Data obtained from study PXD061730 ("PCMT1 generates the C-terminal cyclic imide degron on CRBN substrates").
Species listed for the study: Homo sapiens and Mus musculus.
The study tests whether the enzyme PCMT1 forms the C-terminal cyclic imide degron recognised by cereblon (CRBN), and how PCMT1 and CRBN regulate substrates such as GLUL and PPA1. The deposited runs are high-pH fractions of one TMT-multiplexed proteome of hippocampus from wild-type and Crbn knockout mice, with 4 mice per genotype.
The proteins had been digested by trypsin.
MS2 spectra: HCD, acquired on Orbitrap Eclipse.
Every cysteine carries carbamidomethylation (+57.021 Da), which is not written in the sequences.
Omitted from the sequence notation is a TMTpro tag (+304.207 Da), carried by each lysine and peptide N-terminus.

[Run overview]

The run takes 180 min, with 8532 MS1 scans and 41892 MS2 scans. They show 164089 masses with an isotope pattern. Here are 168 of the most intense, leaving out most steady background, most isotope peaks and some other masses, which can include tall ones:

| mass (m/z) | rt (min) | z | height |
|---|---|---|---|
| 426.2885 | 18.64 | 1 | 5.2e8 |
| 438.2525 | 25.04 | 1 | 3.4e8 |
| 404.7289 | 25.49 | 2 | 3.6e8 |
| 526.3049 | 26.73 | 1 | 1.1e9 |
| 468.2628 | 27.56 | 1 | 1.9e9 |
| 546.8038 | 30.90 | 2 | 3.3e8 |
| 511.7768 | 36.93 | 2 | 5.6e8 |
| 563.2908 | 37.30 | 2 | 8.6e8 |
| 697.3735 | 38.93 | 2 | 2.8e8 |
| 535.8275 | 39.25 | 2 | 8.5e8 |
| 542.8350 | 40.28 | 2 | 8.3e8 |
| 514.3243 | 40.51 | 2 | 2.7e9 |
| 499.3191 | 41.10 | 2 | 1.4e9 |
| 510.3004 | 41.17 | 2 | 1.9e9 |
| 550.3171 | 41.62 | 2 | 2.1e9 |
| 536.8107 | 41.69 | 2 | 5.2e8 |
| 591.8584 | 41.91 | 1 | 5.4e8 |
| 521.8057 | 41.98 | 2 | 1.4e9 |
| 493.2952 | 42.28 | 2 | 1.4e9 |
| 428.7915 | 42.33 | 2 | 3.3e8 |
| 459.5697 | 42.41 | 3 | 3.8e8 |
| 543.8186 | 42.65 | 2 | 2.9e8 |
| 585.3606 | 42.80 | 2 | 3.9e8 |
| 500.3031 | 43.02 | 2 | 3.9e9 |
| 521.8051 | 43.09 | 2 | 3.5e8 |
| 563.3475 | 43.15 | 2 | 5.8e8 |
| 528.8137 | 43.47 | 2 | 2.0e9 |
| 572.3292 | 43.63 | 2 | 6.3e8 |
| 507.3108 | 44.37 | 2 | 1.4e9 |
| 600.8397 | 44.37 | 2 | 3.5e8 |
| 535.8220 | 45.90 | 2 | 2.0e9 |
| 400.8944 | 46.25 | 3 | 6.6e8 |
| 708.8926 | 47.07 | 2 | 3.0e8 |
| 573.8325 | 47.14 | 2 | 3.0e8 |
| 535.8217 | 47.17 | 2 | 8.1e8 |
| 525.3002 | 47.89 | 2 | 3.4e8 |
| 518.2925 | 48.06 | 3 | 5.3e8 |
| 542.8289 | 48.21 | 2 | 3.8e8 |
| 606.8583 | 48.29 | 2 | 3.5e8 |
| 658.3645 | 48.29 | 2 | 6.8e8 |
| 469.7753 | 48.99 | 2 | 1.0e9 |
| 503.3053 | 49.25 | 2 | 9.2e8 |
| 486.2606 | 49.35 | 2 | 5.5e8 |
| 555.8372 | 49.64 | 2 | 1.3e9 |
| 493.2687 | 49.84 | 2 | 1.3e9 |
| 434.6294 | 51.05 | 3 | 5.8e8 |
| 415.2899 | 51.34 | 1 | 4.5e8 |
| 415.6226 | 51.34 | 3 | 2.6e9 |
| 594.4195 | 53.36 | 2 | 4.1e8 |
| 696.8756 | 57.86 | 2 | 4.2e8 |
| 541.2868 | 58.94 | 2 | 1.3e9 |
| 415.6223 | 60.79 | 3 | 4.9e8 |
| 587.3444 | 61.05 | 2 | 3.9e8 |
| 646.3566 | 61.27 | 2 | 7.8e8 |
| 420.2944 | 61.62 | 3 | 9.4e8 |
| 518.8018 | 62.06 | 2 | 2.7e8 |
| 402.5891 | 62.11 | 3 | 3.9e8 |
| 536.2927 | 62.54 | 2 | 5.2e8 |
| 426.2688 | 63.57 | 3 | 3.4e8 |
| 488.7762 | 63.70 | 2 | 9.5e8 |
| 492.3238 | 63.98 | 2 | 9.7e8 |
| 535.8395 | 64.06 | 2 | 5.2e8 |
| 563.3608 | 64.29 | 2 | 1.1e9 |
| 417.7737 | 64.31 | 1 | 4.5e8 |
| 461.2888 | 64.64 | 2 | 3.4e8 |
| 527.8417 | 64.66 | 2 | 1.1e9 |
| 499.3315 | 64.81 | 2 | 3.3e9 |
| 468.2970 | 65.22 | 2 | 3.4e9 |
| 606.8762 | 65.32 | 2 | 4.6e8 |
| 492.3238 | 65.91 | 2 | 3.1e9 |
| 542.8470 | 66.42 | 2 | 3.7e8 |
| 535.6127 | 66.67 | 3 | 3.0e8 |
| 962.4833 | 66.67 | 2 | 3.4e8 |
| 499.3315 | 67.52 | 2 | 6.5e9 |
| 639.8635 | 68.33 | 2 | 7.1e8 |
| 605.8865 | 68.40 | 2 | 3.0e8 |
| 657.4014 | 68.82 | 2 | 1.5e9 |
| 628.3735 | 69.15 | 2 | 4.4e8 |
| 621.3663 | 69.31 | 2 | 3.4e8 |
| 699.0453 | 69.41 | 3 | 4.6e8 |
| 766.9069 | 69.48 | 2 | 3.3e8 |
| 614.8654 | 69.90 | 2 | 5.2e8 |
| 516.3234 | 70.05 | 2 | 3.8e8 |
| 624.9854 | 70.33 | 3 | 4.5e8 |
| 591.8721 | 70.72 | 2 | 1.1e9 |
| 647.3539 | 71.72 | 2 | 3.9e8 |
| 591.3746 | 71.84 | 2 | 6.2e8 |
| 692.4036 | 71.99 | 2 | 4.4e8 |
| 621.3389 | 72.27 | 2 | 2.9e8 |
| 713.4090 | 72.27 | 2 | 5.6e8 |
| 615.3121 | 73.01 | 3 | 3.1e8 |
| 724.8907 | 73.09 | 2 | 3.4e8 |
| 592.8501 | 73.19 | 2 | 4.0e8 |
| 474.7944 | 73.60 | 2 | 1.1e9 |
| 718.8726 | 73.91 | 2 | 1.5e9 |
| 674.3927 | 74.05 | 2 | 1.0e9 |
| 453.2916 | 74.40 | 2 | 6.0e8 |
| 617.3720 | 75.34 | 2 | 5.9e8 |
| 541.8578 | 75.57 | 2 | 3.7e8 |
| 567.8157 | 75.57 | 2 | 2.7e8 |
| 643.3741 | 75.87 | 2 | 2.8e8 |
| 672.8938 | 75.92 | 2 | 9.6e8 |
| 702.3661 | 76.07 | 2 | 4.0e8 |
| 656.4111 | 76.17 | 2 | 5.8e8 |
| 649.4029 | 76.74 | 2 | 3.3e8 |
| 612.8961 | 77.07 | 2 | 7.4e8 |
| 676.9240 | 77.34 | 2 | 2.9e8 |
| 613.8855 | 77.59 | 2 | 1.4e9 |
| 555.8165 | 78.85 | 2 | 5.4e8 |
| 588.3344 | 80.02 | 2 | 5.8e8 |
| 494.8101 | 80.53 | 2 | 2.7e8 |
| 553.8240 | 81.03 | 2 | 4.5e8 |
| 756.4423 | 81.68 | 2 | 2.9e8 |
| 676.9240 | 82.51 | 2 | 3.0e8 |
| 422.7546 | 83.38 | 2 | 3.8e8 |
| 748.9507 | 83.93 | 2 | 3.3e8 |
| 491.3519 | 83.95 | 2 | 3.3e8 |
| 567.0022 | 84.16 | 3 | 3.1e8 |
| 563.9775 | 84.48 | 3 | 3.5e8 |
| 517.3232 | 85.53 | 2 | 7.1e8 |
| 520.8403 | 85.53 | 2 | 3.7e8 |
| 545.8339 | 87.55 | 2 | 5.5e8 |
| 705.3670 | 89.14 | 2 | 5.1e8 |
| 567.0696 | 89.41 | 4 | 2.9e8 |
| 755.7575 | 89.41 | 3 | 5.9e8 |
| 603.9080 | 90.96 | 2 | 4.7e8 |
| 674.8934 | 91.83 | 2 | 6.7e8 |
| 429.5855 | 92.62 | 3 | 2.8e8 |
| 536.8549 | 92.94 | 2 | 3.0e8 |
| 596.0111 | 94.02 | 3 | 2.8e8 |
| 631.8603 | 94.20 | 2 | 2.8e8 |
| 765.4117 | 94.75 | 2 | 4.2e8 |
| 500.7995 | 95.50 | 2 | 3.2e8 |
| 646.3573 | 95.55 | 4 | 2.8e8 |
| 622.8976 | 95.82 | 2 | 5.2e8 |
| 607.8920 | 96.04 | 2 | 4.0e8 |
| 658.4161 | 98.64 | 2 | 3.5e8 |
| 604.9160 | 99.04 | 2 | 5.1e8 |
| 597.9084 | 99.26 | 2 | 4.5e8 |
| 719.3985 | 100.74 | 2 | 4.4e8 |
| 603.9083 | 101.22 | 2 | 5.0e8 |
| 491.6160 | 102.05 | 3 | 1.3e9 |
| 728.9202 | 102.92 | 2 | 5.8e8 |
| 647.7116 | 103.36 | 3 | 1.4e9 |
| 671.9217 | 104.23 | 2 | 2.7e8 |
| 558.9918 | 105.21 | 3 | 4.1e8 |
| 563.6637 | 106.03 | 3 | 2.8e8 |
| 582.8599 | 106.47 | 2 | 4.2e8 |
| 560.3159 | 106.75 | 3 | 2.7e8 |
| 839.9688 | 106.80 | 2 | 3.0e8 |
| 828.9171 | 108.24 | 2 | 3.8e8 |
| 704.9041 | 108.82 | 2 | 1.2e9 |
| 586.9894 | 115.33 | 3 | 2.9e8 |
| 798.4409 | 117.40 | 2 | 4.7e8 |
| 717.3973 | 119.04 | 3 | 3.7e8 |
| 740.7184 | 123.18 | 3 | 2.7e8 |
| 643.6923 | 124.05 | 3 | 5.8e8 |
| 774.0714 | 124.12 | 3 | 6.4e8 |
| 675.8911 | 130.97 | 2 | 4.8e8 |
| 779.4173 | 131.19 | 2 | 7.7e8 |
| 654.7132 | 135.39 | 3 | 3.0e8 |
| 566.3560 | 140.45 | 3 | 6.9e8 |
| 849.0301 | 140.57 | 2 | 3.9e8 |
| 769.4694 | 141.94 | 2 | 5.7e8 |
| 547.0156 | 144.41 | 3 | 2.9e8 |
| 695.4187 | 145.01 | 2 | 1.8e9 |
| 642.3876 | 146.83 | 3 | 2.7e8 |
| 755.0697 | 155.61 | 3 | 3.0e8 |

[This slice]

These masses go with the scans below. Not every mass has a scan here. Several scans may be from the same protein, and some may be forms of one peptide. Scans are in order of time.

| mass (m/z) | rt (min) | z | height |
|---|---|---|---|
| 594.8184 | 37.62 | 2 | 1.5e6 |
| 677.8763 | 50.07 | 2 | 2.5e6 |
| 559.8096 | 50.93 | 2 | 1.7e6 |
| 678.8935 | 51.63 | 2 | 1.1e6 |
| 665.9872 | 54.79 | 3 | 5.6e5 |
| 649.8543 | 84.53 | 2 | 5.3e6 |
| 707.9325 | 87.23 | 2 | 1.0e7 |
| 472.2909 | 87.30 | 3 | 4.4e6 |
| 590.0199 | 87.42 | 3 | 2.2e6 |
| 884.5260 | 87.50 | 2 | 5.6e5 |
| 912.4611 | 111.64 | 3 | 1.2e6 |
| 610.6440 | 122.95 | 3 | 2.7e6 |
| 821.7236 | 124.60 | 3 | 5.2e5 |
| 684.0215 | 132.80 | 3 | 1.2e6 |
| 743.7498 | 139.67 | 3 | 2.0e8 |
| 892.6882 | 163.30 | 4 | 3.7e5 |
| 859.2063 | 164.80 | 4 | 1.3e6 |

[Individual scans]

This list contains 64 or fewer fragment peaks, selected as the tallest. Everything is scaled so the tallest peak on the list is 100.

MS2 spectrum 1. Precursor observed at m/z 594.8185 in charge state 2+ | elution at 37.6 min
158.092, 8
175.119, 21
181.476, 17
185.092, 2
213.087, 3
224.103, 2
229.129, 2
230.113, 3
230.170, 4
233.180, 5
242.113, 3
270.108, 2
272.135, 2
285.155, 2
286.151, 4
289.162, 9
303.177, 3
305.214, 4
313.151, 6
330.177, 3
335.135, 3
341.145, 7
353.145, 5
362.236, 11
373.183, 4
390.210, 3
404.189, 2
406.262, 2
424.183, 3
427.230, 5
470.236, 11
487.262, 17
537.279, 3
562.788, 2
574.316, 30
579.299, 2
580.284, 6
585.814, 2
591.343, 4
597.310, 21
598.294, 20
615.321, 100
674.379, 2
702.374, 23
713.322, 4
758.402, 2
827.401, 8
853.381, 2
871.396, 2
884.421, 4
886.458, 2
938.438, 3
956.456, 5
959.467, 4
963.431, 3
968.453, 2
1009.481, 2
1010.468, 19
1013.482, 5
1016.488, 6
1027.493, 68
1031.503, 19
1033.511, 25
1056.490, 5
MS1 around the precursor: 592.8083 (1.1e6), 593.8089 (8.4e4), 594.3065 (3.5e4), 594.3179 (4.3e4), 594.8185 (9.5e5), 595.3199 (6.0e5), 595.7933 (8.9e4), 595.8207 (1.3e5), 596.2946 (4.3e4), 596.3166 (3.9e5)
Assignments: 175.12 is y1 +R | 303.18 is y3 +GA | 390.21 is y4 +S | 487.26 is y5 +P | 615.32 is y6 +Q | 827.40 is y8 +PD | 362.24 is b1 +G | 574.32 is b3 +PD | 702.37 is b4 +Q | 886.46 is b6 +PS | 158.09 is y1-NH3 | 229.13 is y2-NH3 | 286.15 is y3-NH3 | 373.18 is y4-NH3 | 470.24 is y5-NH3 | 597.31 is y6-H2O | 598.29 is y6-NH3 | 713.32 is y7-NH3 | 674.38 is a4 | 585.81 is precursor-H2O^2 | 185.09 is int. PS | 213.09 is int. PD | 224.10 is int. PSG-H2O | 242.11 is int. PSG | 313.15 is int. QPS | 341.15 is int. PDQ | 305.21 is cleaved tag
Possible sequences:
- GPDQPSGAR (confident, 99%)

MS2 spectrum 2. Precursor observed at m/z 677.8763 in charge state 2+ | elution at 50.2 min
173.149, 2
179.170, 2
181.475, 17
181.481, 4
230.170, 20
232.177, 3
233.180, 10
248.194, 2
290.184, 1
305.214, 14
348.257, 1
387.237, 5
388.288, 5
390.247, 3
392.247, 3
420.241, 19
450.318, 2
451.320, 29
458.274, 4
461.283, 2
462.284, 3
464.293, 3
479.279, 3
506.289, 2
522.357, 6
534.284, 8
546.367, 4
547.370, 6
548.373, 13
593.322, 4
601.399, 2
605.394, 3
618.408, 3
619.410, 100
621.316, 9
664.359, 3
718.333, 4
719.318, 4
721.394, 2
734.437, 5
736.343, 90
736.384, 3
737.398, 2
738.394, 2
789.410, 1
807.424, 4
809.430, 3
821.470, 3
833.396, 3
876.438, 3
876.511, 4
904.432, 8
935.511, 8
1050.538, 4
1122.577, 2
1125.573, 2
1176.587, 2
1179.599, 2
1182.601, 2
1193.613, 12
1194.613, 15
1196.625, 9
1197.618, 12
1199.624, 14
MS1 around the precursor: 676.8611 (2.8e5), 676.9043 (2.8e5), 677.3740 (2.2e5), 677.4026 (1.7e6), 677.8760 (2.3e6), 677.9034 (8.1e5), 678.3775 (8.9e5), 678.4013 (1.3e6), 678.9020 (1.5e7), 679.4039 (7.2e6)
Assignments: 451.32 is y1 +K | 522.36 is y2 +A | 619.41 is y3 +P | 734.44 is y4 +D | 821.47 is y5 +S | 935.51 is y6 +N | 420.24 is b1 +D | 534.28 is b2 +N | 621.32 is b3 +S | 736.34 is b4 +D | 833.40 is b5 +P | 904.43 is b6 +A | 601.40 is y3-H2O | 718.33 is b4-H2O | 719.32 is b4-NH3 | 392.25 is a1 | 506.29 is a2 | 593.32 is a3 | 876.44 is a6 | 305.21 is cleaved tag
Possible sequences:
- DNSDPAK (confident, 99%)

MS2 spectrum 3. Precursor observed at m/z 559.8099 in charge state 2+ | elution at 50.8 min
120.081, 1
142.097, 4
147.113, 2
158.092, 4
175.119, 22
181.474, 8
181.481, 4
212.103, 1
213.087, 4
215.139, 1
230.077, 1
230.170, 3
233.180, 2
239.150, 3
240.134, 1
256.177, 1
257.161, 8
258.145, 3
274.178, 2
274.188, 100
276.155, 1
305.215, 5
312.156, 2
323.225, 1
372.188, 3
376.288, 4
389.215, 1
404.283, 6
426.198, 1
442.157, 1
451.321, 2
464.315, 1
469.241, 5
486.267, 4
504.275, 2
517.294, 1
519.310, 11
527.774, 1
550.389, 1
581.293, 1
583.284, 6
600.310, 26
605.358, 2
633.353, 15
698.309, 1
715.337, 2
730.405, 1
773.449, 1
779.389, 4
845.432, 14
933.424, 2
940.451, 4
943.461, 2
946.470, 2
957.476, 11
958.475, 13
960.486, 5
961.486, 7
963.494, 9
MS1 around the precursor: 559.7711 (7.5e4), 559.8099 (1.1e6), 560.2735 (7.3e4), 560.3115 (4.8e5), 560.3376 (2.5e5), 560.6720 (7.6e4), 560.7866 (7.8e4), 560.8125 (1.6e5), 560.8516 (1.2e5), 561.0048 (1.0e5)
Assignments: 175.12 is y1 +R | 274.19 is y2 +V | 389.22 is y3 +D | 486.27 is y4 +P | 600.31 is y5 +N | 715.34 is y6 +D | 404.28 is b1 +V | 519.31 is b2 +D | 633.35 is b3 +N | 730.41 is b4 +P | 845.43 is b5 +D | 158.09 is y1-NH3 | 256.18 is y2-H2O | 257.16 is y2-NH3 | 372.19 is y3-NH3 | 469.24 is y4-NH3 | 583.28 is y5-NH3 | 698.31 is y6-NH3 | 376.29 is a1 | 605.36 is a3 | 212.10 is int. NP | 213.09 is int. PD | 230.08 is int. DN | 312.16 is int. PDV | 426.20 is int. NPDV | 442.16 is int. DNPD | 305.22 is cleaved tag
Possible sequences:
- VDNPDVR (confident, 99%)

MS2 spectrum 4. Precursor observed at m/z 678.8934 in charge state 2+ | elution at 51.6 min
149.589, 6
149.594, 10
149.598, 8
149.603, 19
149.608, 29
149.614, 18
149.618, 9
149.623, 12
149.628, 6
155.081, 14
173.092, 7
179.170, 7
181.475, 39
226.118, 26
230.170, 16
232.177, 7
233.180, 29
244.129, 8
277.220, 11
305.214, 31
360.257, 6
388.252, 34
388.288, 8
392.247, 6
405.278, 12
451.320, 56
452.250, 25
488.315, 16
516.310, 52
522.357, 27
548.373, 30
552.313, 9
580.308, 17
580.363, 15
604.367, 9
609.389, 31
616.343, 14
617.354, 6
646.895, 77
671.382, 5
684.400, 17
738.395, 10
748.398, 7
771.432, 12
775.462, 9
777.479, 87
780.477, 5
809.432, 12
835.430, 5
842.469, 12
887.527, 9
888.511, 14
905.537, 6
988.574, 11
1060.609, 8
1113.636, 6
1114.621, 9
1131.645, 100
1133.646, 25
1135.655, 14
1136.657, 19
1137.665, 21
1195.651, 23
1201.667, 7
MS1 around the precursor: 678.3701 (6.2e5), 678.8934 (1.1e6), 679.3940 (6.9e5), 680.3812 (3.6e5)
Assignments: 451.32 is y1 +K | 522.36 is y2 +A | 609.39 is y3 +S | 777.48 is y5 +PA | 905.54 is y6 +Q | 452.25 is b1 +M(+15.99) | 580.31 is b2 +Q | 748.40 is b4 +PA | 835.43 is b5 +S | 887.53 is y6-H2O | 888.51 is y6-NH3 | 516.31 is b2-CH4SO | 684.40 is b4-CH4SO | 771.43 is b5-CH4SO | 842.47 is b6-CH4SO | 552.31 is a2 | 646.90 is precursor-CH4SO^2 | 305.21 is cleaved tag
Possible sequences:
- M(+15.99)QPASAK (confident, 99%)

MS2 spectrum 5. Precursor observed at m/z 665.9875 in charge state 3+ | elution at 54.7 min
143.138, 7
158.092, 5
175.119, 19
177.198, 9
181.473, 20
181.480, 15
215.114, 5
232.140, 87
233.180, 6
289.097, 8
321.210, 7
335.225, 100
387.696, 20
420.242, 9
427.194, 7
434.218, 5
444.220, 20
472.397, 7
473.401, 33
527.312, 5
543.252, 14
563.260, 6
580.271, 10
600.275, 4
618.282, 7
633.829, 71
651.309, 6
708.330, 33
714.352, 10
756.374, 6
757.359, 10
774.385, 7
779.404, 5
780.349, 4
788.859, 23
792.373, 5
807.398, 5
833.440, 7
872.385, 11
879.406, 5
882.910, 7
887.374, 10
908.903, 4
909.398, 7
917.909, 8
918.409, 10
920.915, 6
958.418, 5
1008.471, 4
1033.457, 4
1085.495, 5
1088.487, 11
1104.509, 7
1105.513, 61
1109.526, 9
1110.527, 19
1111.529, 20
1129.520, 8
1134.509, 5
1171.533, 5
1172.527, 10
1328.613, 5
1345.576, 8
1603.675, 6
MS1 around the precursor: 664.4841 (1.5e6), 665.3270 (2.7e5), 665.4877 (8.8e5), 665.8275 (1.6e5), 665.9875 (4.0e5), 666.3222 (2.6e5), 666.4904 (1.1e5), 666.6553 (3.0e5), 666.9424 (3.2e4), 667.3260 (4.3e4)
Assignments: 175.12 is y1 +R | 232.14 is y2 +G | 444.22 is y4 +PN(+0.98) | 774.39 is y7 +SSR | 387.70 is y7^2 | 788.86 is y15^2 | 420.24 is b1 +D | 580.27 is b2 +C | 651.31 is b3 +A | 708.33 is b4 +G | 807.40 is b5 +V | 1008.47 is b7 +SN | 882.91 is b14^2 | 158.09 is y1-NH3 | 215.11 is y2-NH3 | 427.19 is y4-NH3 | 756.37 is y7-H2O | 757.36 is y7-NH3 | 872.39 is y8-NH3 | 1085.50 is y10-NH3 | 543.25 is y10-NH3^2 | 1172.53 is y11-NH3 | 1328.61 is y13-NH3 | 780.35 is y15-NH3^2 | 779.40 is a5 | 289.10 is int. CAG
Possible sequences:
- DCAGVSNVDSSRPN(+0.98)GR (confident, 99%)

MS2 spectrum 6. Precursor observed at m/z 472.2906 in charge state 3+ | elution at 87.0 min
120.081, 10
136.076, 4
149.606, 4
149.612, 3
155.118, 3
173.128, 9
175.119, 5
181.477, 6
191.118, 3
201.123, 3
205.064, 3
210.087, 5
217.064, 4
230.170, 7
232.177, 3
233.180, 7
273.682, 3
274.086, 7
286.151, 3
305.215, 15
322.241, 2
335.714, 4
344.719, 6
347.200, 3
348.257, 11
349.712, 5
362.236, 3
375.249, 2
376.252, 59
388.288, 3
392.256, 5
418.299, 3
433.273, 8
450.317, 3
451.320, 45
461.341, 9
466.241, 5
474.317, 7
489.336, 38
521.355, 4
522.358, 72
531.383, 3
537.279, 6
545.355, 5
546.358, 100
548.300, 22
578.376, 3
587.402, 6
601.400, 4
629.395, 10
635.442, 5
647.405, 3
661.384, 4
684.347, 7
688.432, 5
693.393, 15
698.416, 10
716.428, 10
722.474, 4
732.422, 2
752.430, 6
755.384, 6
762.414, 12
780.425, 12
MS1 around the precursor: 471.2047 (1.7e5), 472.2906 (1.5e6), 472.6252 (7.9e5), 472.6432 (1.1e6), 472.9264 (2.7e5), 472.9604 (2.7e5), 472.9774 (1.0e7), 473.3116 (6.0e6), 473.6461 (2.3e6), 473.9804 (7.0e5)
Assignments: 451.32 is y1 +K | 522.36 is y2 +A | 635.44 is y3 +L | 722.47 is y4 +S | 376.25 is b1 +A | 489.34 is b2 +I | 546.36 is b3 +G | 693.39 is b4 +M(+15.99) | 780.43 is b5 +S | 629.40 is b4-CH4SO | 716.43 is b5-CH4SO | 762.41 is b5-H2O | 348.26 is a1 | 461.34 is a2 | 752.43 is a5 | 173.13 is int. SL-CO | 201.12 is int. SL | 205.06 is int. GM(+15.99) | 305.22 is cleaved tag
Possible sequences:
- AIGM(+15.99)SLAK (confident, 99%)

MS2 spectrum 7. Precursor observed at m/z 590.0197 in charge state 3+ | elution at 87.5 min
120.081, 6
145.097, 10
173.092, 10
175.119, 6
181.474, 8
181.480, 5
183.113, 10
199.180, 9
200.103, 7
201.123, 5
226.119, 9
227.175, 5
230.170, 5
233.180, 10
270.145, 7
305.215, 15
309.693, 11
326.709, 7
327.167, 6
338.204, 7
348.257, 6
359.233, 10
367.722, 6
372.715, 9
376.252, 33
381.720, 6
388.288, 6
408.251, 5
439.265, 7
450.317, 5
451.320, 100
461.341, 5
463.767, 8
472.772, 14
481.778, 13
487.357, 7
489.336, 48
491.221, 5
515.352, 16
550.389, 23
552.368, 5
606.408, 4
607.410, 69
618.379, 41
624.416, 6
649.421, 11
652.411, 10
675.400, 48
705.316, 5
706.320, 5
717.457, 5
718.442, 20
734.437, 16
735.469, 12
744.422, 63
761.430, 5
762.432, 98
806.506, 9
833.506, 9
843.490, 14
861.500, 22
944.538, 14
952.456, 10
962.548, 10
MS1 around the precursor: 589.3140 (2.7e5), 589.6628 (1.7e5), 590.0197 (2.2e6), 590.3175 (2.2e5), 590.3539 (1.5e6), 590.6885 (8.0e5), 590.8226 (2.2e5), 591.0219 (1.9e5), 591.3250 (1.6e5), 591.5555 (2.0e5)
Assignments: 451.32 is y1 +K | 550.39 is y2 +V | 607.41 is y3 +G | 735.47 is y4 +Q | 806.51 is y5 +A | 376.25 is b1 +A | 489.34 is b2 +I | 618.38 is b3 +E | 675.40 is b4 +G | 762.43 is b5 +S | 861.50 is b6 +V | 962.55 is b7 +T | 717.46 is y4-H2O | 718.44 is y4-NH3 | 744.42 is b5-H2O | 843.49 is b6-H2O | 944.54 is b7-H2O | 348.26 is a1 | 461.34 is a2 | 734.44 is a5 | 833.51 is a6 | 145.10 is int. TA-CO | 173.09 is int. TA | 183.11 is int. VT-H2O | 200.10 is int. AQ | 201.12 is int. VT | 305.22 is cleaved tag
Possible sequences:
- AIEGSVTAQGVK (confident, 99%)

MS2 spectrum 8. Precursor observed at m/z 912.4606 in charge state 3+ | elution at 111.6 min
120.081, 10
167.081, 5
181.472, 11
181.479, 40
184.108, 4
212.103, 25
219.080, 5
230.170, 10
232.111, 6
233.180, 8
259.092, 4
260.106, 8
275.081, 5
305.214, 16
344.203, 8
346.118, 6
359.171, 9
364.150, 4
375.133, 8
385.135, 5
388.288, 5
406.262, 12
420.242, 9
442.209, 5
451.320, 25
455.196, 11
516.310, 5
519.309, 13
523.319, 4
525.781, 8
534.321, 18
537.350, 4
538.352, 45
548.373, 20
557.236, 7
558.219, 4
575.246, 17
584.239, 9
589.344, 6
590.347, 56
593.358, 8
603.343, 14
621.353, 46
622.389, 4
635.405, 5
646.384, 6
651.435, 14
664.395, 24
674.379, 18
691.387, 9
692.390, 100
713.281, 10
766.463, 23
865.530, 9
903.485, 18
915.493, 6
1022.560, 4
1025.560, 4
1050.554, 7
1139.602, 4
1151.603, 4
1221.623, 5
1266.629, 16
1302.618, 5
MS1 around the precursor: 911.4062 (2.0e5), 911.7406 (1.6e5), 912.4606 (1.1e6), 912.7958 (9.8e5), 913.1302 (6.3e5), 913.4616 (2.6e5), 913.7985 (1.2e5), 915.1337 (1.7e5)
Assignments: 451.32 is y1 +K | 538.35 is y2 +S | 651.44 is y3 +I | 766.46 is y4 +D | 865.53 is y5 +V | 1025.56 is y6 +C | 1139.60 is y7 +N | 406.26 is b1 +T | 534.32 is b2 +Q | 621.35 is b3 +S | 692.39 is b4 +A | 903.49 is b6 +PN | 1050.55 is b7 +F | 1151.60 is b8 +T | 1266.63 is b9 +D | 516.31 is b2-H2O | 603.34 is b3-H2O | 674.38 is b4-H2O | 593.36 is a3 | 664.40 is a4 | 1022.56 is a7 | 184.11 is int. PN-CO | 212.10 is int. PN | 232.11 is int. MQ-CO | 260.11 is int. MQ | 275.08 is int. NC | 346.12 is int. ANC | 359.17 is int. PNF | 364.15 is int. FTD | 375.13 is int. DMQ | 575.25 is int. PNFTD | 120.08 is F immonium | 305.21 is cleaved tag
Possible sequences:
- TQSAPNFTDMQANCVDISK (confident, 99%)

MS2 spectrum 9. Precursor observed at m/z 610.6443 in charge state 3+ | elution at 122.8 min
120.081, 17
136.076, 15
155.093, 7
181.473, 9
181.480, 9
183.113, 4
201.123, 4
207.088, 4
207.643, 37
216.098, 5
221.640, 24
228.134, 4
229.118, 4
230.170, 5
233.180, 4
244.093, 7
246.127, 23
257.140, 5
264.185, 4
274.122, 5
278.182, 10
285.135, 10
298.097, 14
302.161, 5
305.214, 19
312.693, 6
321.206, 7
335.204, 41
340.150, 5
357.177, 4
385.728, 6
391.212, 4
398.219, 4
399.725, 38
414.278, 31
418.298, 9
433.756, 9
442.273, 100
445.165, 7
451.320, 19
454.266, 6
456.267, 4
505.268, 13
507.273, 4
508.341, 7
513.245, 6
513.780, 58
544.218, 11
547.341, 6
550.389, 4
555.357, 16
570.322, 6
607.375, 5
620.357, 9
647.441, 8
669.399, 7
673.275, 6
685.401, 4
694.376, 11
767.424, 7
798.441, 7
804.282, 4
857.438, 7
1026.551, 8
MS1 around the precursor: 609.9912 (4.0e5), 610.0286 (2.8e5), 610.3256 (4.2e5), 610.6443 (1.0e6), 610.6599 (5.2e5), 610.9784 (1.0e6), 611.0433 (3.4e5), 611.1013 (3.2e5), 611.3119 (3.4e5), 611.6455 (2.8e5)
Assignments: 544.22 is y4 | 442.27 is b1 +H | 221.64 is b1^2 | 555.36 is b2 +L | 278.18 is b2^2 | 669.40 is b3 +N | 335.20 is b3^2 | 798.44 is b4 +E | 399.73 is b4^2 | 456.27 is b5^2 +I | 1026.55 is b6 +D | 513.78 is b6^2 | 570.32 is b7^2 +L | 229.12 is y2-H2O | 673.28 is y5-H2O | 391.21 is b4-NH3^2 | 505.27 is b6-NH3^2 | 414.28 is a1 | 216.10 is int. NE-CO | 228.13 is int. LN | 244.09 is int. NE | 246.13 is int. CI-CO | 257.14 is int. FH-CO | 274.12 is int. CI | 285.14 is int. FH | 298.10 is int. HC | 357.18 is int. LNE | 398.22 is int. LFH | 445.17 is int. FHC | 513.25 is int. DLFH | 120.08 is F immonium | 305.21 is cleaved tag
Possible sequences:
- HLNEIDLFHCID (confident, 99%)

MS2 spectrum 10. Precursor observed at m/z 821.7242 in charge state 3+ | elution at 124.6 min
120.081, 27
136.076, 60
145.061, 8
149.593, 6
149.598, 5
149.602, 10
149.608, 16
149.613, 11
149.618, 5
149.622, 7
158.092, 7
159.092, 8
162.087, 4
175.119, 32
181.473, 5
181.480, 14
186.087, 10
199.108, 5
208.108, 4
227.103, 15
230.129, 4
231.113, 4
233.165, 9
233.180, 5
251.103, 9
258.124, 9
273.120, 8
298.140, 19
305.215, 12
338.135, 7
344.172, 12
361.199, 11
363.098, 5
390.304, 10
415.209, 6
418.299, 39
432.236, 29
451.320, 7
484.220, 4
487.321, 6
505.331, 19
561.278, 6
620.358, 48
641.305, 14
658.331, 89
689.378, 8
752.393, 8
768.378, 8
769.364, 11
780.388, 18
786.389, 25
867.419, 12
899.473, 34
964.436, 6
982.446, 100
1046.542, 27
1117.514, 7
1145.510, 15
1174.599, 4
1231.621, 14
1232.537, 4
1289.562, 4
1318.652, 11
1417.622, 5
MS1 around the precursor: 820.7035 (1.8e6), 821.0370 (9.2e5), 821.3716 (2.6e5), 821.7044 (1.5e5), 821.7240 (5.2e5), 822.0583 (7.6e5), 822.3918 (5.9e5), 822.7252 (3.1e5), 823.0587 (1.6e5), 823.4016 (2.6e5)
Assignments: 175.12 is y1 +R | 361.20 is y2 +W | 432.24 is y3 +A | 561.28 is y4 +E | 658.33 is y5 +P | 786.39 is y6 +Q | 899.47 is y7 +L | 1046.54 is y8 +F | 1174.60 is y9 +Q | 1231.62 is y10 +G | 1318.65 is y11 +S | 418.30 is b1 +L | 505.33 is b2 +S | 620.36 is b3 +D | 780.39 is b4 +C | 867.42 is b5 +S | 982.45 is b6 +D | 1145.51 is b7 +Y | 1232.54 is b8 +S | 1289.56 is b9 +G | 1417.62 is b10 +Q | 158.09 is y1-NH3 | 344.17 is y2-NH3 | 415.21 is y3-NH3 | 208.11 is y3-NH3^2 | 641.31 is y5-NH3 | 768.38 is y6-H2O | 769.36 is y6-NH3 | 487.32 is b2-H2O | 964.44 is b6-H2O | 390.30 is a1 | 752.39 is a4 | 1117.51 is a7 | 145.06 is int. SG | 186.09 is int. GQ | 199.11 is int. PE-CO | 227.10 is int. PE | 230.13 is int. AW-CO | 251.10 is int. YS | 258.12 is int. AW | 273.12 is int. SGQ | 298.14 is int. PEA | 363.10 is int. SDC | 484.22 is int. PEAW | 120.08 is F immonium | 136.08 is Y immonium | 159.09 is W immonium | 305.22 is cleaved tag
Possible sequences:
- LSDCSDYSGQFLQPEAWR (confident, 99%)

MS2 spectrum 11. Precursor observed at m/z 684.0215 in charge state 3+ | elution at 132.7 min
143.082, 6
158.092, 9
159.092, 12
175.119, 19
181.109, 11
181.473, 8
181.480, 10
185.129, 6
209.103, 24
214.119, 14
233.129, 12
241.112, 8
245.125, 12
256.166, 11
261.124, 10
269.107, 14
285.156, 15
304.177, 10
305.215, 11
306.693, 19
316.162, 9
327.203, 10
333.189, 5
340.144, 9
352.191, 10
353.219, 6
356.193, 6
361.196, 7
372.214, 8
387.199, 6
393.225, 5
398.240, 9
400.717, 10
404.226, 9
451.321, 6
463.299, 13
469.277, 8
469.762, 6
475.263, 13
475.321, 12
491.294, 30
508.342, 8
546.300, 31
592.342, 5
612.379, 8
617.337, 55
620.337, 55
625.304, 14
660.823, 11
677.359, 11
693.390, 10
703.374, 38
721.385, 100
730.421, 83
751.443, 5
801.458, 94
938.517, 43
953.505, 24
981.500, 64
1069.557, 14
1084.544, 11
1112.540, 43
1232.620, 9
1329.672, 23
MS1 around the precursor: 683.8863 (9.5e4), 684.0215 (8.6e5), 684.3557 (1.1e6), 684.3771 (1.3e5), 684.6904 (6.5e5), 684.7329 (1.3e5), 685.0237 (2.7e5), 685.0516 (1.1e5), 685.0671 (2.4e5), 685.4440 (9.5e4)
Assignments: 175.12 is y1 +R | 333.19 is y3 +AS | 404.23 is y4 +A | 475.26 is y5 +A | 546.30 is y6 +A | 617.34 is y7 +A | 730.42 is y8 +L | 801.46 is y9 +A | 938.52 is y10 +H | 469.76 is y10^2 | 1069.56 is y11 +M | 1232.62 is y12 +Y | 1329.67 is y13 +P | 491.29 is b1 +W | 620.34 is b2 +E | 721.39 is b3 +T | 981.50 is b5 +PY | 1112.54 is b6 +M | 625.30 is b7^2 +H | 660.82 is b8^2 +A | 158.09 is y1-NH3 | 245.13 is y2-NH3 | 316.16 is y3-NH3 | 387.20 is y4-NH3 | 703.37 is b3-H2O | 463.30 is a1 | 592.34 is a2 | 693.39 is a3 | 953.51 is a5 | 1084.54 is a6 | 143.08 is int. AA | 181.11 is int. HA-CO | 185.13 is int. AL | 209.10 is int. HA | 214.12 is int. AAA | 233.13 is int. PY-CO | 241.11 is int. MH-CO | 256.17 is int. ALA | 261.12 is int. PY | 269.11 is int. MH | 285.16 is int. AAAA | 327.20 is int. ALAA | 340.14 is int. MHA | 393.23 is int. HALA | 159.09 is W immonium | 305.22 is cleaved tag
Possible sequences:
- WETPYMHALAAAAASR (confident, 99%)

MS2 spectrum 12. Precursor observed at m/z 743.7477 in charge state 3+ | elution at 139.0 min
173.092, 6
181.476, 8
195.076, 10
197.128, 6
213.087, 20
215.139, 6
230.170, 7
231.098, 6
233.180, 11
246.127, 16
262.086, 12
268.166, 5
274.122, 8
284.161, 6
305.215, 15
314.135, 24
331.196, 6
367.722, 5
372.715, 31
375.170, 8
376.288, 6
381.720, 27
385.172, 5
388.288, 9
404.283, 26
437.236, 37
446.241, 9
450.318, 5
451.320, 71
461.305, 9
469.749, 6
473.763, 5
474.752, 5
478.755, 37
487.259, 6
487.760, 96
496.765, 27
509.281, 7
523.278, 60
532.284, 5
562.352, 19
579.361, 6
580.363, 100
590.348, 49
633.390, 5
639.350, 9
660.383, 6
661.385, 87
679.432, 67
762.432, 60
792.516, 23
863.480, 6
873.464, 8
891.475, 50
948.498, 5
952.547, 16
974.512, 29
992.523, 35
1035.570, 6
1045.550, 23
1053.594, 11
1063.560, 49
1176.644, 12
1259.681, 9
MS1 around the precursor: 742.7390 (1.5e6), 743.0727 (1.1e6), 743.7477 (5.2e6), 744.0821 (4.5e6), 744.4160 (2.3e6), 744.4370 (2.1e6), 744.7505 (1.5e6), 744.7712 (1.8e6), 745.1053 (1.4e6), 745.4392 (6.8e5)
Assignments: 451.32 is y1 +K | 580.36 is y2 +E | 679.43 is y3 +V | 792.52 is y4 +L | 952.55 is y5 +C | 1053.59 is y6 +T | 404.28 is b1 +V | 461.31 is b2 +G | 590.35 is b3 +E | 661.39 is b4 +A | 762.43 is b5 +T | 891.48 is b6 +E | 992.52 is b7 +T | 1063.56 is b8 +A | 1176.64 is b9 +L | 873.46 is b6-H2O | 974.51 is b7-H2O | 1045.55 is b8-H2O | 1259.68 is b10-H2O | 376.29 is a1 | 562.35 is a3 | 633.39 is a4 | 863.48 is a6 | 1035.57 is a8 | 173.09 is int. AT | 197.13 is int. LT-H2O | 213.09 is int. TE-H2O | 215.14 is int. LT | 231.10 is int. TE | 246.13 is int. CL-CO | 262.09 is int. TC | 274.12 is int. CL | 375.17 is int. LTC | 305.22 is cleaved tag
Possible sequences:
- VGEATETALTCLVEK (confident, 99%)

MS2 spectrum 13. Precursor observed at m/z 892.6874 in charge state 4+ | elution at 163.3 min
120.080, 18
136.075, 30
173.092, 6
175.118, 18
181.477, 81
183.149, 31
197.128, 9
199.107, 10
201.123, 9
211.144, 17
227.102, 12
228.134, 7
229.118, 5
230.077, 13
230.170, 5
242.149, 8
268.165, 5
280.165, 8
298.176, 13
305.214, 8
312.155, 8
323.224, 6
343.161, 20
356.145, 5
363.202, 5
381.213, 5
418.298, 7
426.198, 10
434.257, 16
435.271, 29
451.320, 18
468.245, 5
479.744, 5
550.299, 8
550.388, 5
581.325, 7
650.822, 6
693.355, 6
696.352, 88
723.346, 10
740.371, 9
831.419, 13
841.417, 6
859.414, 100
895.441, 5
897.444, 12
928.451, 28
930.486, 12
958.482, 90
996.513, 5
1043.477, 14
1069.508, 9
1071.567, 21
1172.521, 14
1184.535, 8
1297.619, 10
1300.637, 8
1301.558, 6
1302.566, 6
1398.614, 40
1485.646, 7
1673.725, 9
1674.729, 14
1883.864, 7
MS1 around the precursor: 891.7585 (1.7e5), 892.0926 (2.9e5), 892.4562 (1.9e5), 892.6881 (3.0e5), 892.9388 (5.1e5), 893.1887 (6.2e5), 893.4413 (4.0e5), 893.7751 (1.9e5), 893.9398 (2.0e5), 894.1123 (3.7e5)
Assignments: 175.12 is y1 +R | 435.27 is y3 +FL | 550.30 is y4 +D | 740.37 is y5 +W(+3.99) | 841.42 is y6 +T | 928.45 is y7 +S | 1043.48 is y8 +D | 1172.52 is y9 +E | 1301.56 is y10 +E | 1398.61 is y11 +P | 1485.65 is y12 +S | 1673.73 is y14 +ST | 1883.86 is y16 +PI | 434.26 is b1 +E | 581.33 is b2 +F | 696.35 is b3 +D | 859.41 is b4 +Y | 958.48 is b5 +V | 1071.57 is b6 +I | 1300.64 is b8 +ND | 723.35 is y5-NH3 | 1069.51 is y19-NH3^2 | 831.42 is a4 | 930.49 is a5 | 173.09 is int. TA | 183.15 is int. PI-CO | 197.13 is int. VP | 199.11 is int. PE-CO | 201.12 is int. IS | 211.14 is int. PI | 227.10 is int. PE | 228.13 is int. IN | 229.12 is int. DL | 230.08 is int. ND | 268.17 is int. AVP | 280.17 is int. PIS-H2O | 298.18 is int. PIS | 343.16 is int. IND | 356.15 is int. PEE | 120.08 is F immonium | 136.08 is Y immonium | 305.21 is cleaved tag | 1302.57 is y10 13C | 1674.73 is y14 13C
Possible sequences:
- EFDYVINDLTAVPISTSPEEDSTW(+3.99)DFLR (probable, 90%)

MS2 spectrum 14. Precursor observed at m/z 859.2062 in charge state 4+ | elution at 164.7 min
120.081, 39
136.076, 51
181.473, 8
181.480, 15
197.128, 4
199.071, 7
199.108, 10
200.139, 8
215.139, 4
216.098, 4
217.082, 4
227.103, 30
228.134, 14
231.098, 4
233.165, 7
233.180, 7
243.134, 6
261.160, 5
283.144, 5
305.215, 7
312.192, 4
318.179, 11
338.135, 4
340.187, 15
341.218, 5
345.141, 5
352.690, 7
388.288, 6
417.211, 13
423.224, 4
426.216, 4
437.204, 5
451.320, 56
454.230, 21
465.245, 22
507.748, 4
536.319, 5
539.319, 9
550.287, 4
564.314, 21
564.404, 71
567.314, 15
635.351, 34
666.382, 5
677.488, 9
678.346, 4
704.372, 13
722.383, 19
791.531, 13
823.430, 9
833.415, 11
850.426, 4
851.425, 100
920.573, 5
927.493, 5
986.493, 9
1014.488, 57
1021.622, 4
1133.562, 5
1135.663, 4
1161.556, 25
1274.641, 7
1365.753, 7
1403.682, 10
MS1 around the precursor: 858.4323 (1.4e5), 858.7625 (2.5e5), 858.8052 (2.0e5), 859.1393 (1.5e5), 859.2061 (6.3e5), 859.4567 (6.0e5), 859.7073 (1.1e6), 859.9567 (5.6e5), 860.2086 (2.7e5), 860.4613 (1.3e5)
Assignments: 451.32 is y1 +K | 564.40 is y2 +L | 677.49 is y3 +I | 791.53 is y4 +N | 920.57 is y5 +E | 1021.62 is y6 +T | 1135.66 is y7 +N | 1365.75 is y9 +TE | 465.25 is b1 +C | 564.31 is b2 +V | 635.35 is b3 +A | 722.38 is b4 +S | 851.43 is b5 +E | 1014.49 is b6 +Y | 1161.56 is b7 +F | 1274.64 is b8 +L | 1403.68 is b9 +E | 704.37 is b4-H2O | 833.42 is b5-H2O | 536.32 is a2 | 823.43 is a5 | 986.49 is a6 | 1133.56 is a7 | 199.07 is int. SE-H2O | 199.11 is int. EP-CO | 200.14 is int. IN-CO | 215.14 is int. LE-CO | 216.10 is int. NT | 217.08 is int. SE | 227.10 is int. EP | 228.13 is int. IN | 231.10 is int. TE | 233.17 is int. FL-CO | 243.13 is int. LE | 261.16 is int. FL | 340.19 is int. LEP | 341.22 is int. INL | 345.14 is int. TEN | 454.23 is int. PEIN | 567.31 is int. PEINL | 666.38 is int. PEINLV | 120.08 is F immonium | 136.08 is Y immonium | 305.22 is cleaved tag
Possible sequences:
- CVASEYFLEPEINLVTENTENILK (confident, 99%)

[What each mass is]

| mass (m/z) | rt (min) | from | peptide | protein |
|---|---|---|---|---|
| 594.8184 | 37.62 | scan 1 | GPDQPSGAR | Inpp5b |
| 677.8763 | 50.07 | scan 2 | DNSDPAK | Hdgfl2 |
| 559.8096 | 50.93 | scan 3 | VDNPDVR | Hdgfl2 |
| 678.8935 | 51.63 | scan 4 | M(+15.99)QPASAK | Ptges3 |
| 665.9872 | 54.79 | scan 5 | DCAGVSNVDSSRPN(+0.98)GR | Inpp5b |
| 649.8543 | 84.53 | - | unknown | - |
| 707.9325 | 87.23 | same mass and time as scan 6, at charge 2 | AIGM(+15.99)SLAK | Auh |
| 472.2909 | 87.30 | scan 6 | AIGM(+15.99)SLAK | Auh |
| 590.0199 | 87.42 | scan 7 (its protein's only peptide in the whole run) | AIEGSVTAQGVK | Clcn2 (rests on one peptide) |
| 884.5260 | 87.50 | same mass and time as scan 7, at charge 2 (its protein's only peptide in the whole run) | AIEGSVTAQGVK | Clcn2 (rests on one peptide) |
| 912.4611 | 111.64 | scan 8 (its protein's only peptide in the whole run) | TQSAPNFTDMQANCVDISK | Osbpl6 (rests on one peptide) |
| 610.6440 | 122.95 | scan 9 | HLNEIDLFHCID | Ptges3 |
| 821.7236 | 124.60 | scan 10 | LSDCSDYSGQFLQPEAWR | Cacng7 |
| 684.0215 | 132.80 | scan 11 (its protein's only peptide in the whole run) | WETPYMHALAAAAASR | Gamt (rests on one peptide) |
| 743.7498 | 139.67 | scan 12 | VGEATETALTCLVEK | Atp2a2 (or a close relative) |
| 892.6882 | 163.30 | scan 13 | EFDYVINDLTAVPISTSPEEDSTW(+3.99)DFLR | Sms |
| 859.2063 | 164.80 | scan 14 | CVASEYFLEPEINLVTENTENILK | Cacng7 |

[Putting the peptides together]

- Scans 1 and 5: 2 peptides of Type II inositol 1,4,5-trisphosphate 5-phosphatase (Inpp5b, Q8K337). These scans cover residues 255-279 of its 993 residues.
- Scans 2 and 3: 2 peptides of Hepatoma-derived growth factor-related protein 2 (Hdgfl2, Q3UMU9). These scans cover residues 484-490 and 638-644 of its 669 residues.
- Scans 4 and 9: 2 peptides of Prostaglandin E synthase 3 (Ptges3, Q9R0Q7). These scans cover residues 1-7 and 49-60 of its 160 residues.
- Scans 10 and 14: 2 peptides of Voltage-dependent calcium channel gamma-7 subunit (Cacng7, P62956). These scans cover residues 72-95 and 221-238 of its 275 residues.